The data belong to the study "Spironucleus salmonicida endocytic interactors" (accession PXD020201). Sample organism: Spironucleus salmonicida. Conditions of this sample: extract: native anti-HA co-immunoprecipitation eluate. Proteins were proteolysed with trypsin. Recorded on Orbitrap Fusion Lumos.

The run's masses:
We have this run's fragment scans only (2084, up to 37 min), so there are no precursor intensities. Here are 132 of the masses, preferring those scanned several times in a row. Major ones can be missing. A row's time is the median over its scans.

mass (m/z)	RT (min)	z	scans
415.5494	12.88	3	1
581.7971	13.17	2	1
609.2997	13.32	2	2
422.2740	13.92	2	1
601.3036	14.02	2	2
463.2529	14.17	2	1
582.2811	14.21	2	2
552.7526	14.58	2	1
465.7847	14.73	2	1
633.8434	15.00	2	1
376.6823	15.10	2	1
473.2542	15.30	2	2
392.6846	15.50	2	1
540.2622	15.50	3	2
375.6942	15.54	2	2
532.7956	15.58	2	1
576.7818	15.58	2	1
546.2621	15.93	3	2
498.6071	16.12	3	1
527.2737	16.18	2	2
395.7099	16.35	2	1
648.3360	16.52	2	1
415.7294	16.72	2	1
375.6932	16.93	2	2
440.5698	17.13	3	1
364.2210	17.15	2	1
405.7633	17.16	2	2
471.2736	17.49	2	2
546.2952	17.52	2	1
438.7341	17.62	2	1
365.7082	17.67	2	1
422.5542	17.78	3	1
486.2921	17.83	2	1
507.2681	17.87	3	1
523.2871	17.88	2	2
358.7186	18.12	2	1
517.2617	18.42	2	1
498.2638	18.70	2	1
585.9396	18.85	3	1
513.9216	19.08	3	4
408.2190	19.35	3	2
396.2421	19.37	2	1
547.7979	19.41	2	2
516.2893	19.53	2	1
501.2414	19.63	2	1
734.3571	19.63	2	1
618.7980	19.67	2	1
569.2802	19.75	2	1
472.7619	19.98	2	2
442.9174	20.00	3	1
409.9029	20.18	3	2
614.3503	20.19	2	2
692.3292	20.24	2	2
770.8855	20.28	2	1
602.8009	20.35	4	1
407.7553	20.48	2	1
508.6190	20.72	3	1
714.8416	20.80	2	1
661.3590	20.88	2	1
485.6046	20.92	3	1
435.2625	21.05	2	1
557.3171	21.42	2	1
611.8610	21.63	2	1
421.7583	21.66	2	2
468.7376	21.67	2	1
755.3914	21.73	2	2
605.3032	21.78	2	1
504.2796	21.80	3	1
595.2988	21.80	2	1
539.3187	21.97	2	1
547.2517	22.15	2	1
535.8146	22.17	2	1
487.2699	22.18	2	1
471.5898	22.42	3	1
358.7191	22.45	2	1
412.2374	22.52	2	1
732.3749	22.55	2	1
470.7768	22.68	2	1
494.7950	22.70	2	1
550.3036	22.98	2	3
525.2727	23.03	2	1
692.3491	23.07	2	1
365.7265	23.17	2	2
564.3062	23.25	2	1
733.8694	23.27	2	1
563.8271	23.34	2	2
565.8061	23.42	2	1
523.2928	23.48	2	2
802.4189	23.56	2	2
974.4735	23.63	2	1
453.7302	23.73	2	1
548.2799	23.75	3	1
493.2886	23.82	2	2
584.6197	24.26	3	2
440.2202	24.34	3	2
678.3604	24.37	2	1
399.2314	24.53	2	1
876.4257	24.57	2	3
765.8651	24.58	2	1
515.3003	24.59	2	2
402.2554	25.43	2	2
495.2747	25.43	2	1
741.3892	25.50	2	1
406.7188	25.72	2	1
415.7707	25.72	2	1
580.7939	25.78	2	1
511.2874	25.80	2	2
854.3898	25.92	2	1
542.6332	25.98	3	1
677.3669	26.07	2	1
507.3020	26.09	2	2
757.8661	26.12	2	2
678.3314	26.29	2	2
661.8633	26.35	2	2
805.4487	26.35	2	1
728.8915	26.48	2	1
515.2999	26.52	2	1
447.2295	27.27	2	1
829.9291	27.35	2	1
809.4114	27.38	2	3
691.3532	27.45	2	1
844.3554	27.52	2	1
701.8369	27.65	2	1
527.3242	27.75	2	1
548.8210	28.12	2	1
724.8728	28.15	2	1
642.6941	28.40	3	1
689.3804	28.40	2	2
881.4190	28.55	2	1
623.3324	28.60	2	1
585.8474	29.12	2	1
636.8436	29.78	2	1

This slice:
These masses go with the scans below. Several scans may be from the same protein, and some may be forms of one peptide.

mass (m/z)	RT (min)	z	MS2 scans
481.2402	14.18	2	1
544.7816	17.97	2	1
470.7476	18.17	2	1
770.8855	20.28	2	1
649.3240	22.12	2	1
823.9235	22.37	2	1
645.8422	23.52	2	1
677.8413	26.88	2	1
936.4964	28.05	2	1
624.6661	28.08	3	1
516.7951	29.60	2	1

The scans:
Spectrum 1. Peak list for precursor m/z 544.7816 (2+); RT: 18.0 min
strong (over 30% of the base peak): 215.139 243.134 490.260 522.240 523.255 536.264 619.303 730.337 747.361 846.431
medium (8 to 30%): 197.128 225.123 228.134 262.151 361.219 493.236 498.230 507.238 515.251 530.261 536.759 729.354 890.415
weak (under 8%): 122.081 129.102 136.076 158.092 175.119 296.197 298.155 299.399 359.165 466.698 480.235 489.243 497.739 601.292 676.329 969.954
ID: ELVQEEVSR [99%]
Source protein: Uncharacterized protein (SS50377_11251, V6LWL1)
Identified fragments:
mz,ion
158.092,y1-NH3
175.119,y1
215.139,a2
225.123,b2-H2O
228.134,internal-VQ
243.134,b2
262.151,y2
361.219,y3
490.260,y4
536.264,parent-NH3^2
601.292,y5-H2O
619.303,y5
729.354,y6-H2O
730.337,y6-NH3
747.361,y6
846.431,y7

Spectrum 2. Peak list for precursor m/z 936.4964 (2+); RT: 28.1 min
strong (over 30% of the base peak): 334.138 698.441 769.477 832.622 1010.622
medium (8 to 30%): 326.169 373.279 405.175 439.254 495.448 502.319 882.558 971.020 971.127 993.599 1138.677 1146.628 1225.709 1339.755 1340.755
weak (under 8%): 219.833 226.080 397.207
ID: AFDAQNSQQIAPVEIIK [99%]
Source protein: WD domain, G-beta repeat-containing protein (SS50377_15792, V6LIJ3)
Identified fragments:
mz,ion
326.169,internal-PVE
334.138,b3
373.279,y3
397.207,internal-APVE
405.175,b4
439.254,internal-PVEI
502.319,y4
698.441,y6
769.477,y7
882.558,y8
993.599,y9-NH3
1010.622,y9
1138.677,y10
1225.709,y11
1339.755,y12
1340.755,y12 13C

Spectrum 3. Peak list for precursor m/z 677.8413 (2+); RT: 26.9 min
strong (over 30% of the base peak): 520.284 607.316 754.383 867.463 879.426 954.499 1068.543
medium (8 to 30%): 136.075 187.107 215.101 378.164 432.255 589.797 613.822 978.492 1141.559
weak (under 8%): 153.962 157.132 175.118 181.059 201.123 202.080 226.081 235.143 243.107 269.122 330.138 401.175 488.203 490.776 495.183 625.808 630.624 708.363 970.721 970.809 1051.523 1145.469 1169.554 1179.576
ID: ASQNSIFSPTFR [99%]
Source protein: Uncharacterized protein (SS50377_13222, V6LQA3)
Identified fragments:
mz,ion
175.118,y1
201.123,internal-SI
202.080,internal-NS
243.107,internal-QN
269.122,b3-H2O
330.138,internal-SQN
401.175,b4
488.203,b5
520.284,y4
589.797,y10-H2O^2
607.316,y5
754.383,y6
867.463,y7
954.499,y8
1051.523,y9-NH3
1068.543,y9
1179.576,y10-NH3
Further peaks fit a co-eluting peptide: DVYVGNFESGLR [z=2] - b2 215.101, b3 378.164, y4 432.255, y6 708.363, y8 879.426, y9 978.492, y10 1141.559

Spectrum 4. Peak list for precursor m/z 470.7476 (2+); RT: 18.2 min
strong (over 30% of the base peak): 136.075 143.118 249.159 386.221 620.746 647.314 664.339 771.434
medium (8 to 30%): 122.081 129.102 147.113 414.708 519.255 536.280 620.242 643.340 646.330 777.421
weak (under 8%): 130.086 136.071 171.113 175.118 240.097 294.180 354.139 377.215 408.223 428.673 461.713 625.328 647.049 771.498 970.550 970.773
ID: YLQQNFK [99%]
Source protein: Uncharacterized protein (SS50377_17862, V6LE42)
Identified fragments:
mz,ion
129.102,y1-H2O
130.086,y1-NH3
136.075,immonium Y
147.113,y1
249.159,a2
294.180,y2
377.215,a3
408.223,y3
519.255,y4-NH3
536.280,y4
647.314,b5
664.339,y5
777.421,y6

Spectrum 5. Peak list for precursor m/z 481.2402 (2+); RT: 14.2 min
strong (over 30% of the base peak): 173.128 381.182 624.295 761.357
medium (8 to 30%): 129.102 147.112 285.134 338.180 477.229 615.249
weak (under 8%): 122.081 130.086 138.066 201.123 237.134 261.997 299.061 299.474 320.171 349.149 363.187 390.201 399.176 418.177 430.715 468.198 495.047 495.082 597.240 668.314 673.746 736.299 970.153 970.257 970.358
ID: TVHFNSEK [99%]
Source protein: WD domain, G-beta repeat-containing protein (SS50377_15792, V6LIJ3)
Identified fragments:
mz,ion
129.102,y1-H2O
130.086,y1-NH3
147.112,y1
173.128,a2
201.123,b2
237.134,internal-VH
285.134,internal-HF
320.171,b3-H2O
338.180,b3
349.149,internal-FNS
363.187,y3
381.182,y6^2
399.176,internal-HFN
430.715,y7^2
477.229,y4
624.295,y5
668.314,b6-H2O
761.357,y6

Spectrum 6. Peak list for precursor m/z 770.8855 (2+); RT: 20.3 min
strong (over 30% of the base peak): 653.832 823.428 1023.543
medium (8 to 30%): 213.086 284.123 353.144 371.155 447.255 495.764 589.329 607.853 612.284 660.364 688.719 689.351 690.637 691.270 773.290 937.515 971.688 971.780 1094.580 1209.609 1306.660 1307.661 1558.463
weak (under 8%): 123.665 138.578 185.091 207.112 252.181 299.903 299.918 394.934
ID: YAPDASIYAAAGKDK [99%]
Source protein: WD domain, G-beta repeat-containing protein (SS50377_15792, V6LIJ3)
Identified fragments:
mz,ion
185.091,internal-PD-CO
207.112,a2
213.086,internal-PD
284.123,internal-APD
371.155,internal-PDAS
447.255,y4
589.329,y6
653.832,y13^2
660.364,y7
689.351,y14^2
823.428,y8
1023.543,y10
1094.580,y11
1209.609,y12
1306.660,y13

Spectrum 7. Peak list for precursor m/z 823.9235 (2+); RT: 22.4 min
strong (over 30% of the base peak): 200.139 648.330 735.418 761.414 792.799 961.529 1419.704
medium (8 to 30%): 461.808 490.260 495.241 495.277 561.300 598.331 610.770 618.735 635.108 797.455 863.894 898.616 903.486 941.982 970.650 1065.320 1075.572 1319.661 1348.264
ID: NLTDQNSILSASQQK [99%]
Source protein: Uncharacterized protein (SS50377_11251, V6LWL1)
Identified fragments:
mz,ion
200.139,a2
490.260,y4
561.300,y5
648.330,y6
761.414,y7
961.529,y9
1075.572,y10
1419.704,y13

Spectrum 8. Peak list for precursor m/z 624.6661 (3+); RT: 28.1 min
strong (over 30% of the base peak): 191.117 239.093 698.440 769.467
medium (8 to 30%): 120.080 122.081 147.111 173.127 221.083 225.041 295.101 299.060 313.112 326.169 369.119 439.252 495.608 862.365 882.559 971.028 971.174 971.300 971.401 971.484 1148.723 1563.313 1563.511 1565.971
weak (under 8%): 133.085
Same neutral mass as scan 2, in a different charge state and at about the same time. The peaks in common include scan 2's y6, y7 and y8.
ID: AFDAQNSQQIAPVEIIK [90%]
Source protein: WD domain, G-beta repeat-containing protein (SS50377_15792, V6LIJ3)
Identified fragments:
mz,ion
120.080,immonium F
147.111,y1
191.117,a2
326.169,internal-PVE
439.252,internal-PVEI
698.440,y6
769.467,y7
862.365,b8
882.559,y8

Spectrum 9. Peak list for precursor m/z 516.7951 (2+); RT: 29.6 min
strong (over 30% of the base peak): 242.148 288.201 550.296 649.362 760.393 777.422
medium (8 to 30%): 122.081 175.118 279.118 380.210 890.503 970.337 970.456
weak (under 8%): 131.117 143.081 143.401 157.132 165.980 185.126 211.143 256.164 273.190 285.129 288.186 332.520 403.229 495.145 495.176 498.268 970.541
ID: AALQVFDLR [99%]
Source protein: WD domain, G-beta repeat-containing protein (SS50377_15792, V6LIJ3)
Identified fragments:
mz,ion
143.081,b2
157.132,internal-AL-CO
175.118,y1
185.126,internal-AL
242.148,internal-LQ
256.164,b3
288.201,y2
380.210,y6-H2O^2
403.229,y3
550.296,y4
649.362,y5
760.393,y6-NH3
777.422,y6
890.503,y7

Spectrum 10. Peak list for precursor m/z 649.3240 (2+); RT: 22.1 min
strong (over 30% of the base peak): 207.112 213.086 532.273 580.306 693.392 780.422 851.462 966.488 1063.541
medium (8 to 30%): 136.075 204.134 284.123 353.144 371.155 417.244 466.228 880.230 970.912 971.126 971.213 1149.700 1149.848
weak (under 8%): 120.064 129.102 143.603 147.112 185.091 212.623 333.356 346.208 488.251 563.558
Relative to scan 6, the neutral mass is about 243.12 Da lighter. Shifted by that mass: scan 6's y4 to 204.134 (y2 here), y6 to 346.208 (y4 here), y7 to 417.244 (y5 here), y8 to 580.306 (y6 here), y10 to 780.422 (y8 here).
ID: YAPDASIYAAAGK [99%]
Source protein: WD domain, G-beta repeat-containing protein (SS50377_15792, V6LIJ3)
Identified fragments:
mz,ion
129.102,y1-H2O
136.075,immonium Y
147.112,y1
185.091,internal-PD-CO
204.134,y2
207.112,a2
213.086,internal-PD
284.123,internal-APD
346.208,y4
371.155,internal-PDAS
417.244,y5
532.273,y11^2
580.306,y6
693.392,y7
780.422,y8
851.462,y9
966.488,y10
1063.541,y11

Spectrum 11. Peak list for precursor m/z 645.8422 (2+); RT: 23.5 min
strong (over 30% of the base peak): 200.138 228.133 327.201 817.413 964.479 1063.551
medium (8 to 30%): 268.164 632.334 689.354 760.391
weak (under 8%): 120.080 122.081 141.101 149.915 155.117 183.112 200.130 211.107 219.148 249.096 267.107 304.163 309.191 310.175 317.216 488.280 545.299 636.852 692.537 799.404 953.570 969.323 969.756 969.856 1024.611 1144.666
ID: NLVFGAGSGGNAVK [99%]
Source protein: WD domain, G-beta repeat-containing protein (SS50377_15792, V6LIJ3)
Identified fragments:
mz,ion
120.080,immonium F
200.138,a2
211.107,b2-NH3
228.133,b2
304.163,internal-VFG
309.191,b3-H2O
310.175,b3-NH3
317.216,y3
327.201,b3
488.280,y5
545.299,y6
632.334,y7
689.354,y8
760.391,y9
799.404,y10-H2O
817.413,y10
964.479,y11
1063.551,y12

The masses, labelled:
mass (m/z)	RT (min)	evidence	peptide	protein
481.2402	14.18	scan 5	TVHFNSEK	WD domain, G-beta repeat-containing protein (V6LIJ3)
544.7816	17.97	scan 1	ELVQEEVSR	Uncharacterized protein (V6LWL1)
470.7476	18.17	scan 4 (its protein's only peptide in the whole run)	YLQQNFK	Uncharacterized protein (V6LE42) (rests on one peptide)
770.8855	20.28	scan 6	YAPDASIYAAAGKDK	WD domain, G-beta repeat-containing protein (V6LIJ3)
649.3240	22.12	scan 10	YAPDASIYAAAGK	WD domain, G-beta repeat-containing protein (V6LIJ3)
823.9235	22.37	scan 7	NLTDQNSILSASQQK	Uncharacterized protein (V6LWL1)
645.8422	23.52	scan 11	NLVFGAGSGGNAVK	WD domain, G-beta repeat-containing protein (V6LIJ3)
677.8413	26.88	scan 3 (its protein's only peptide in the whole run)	ASQNSIFSPTFR	Uncharacterized protein (V6LQA3) (rests on one peptide)
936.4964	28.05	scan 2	AFDAQNSQQIAPVEIIK	WD domain, G-beta repeat-containing protein (V6LIJ3)
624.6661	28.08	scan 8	AFDAQNSQQIAPVEIIK	WD domain, G-beta repeat-containing protein (V6LIJ3)
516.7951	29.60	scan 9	AALQVFDLR	WD domain, G-beta repeat-containing protein (V6LIJ3)

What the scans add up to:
- Scans 1 and 7: 2 peptides of Uncharacterized protein (SS50377_11251, V6LWL1). These scans cover residues 269-277 and 295-309 of its 336 residues.
- Scans 2, 5, 6, 8, 9, 10 and 11: 6 peptides of WD domain, G-beta repeat-containing protein (SS50377_15792, V6LIJ3). These scans cover residues 107-121, 215-223, 242-266 and 334-347 of its 393 residues.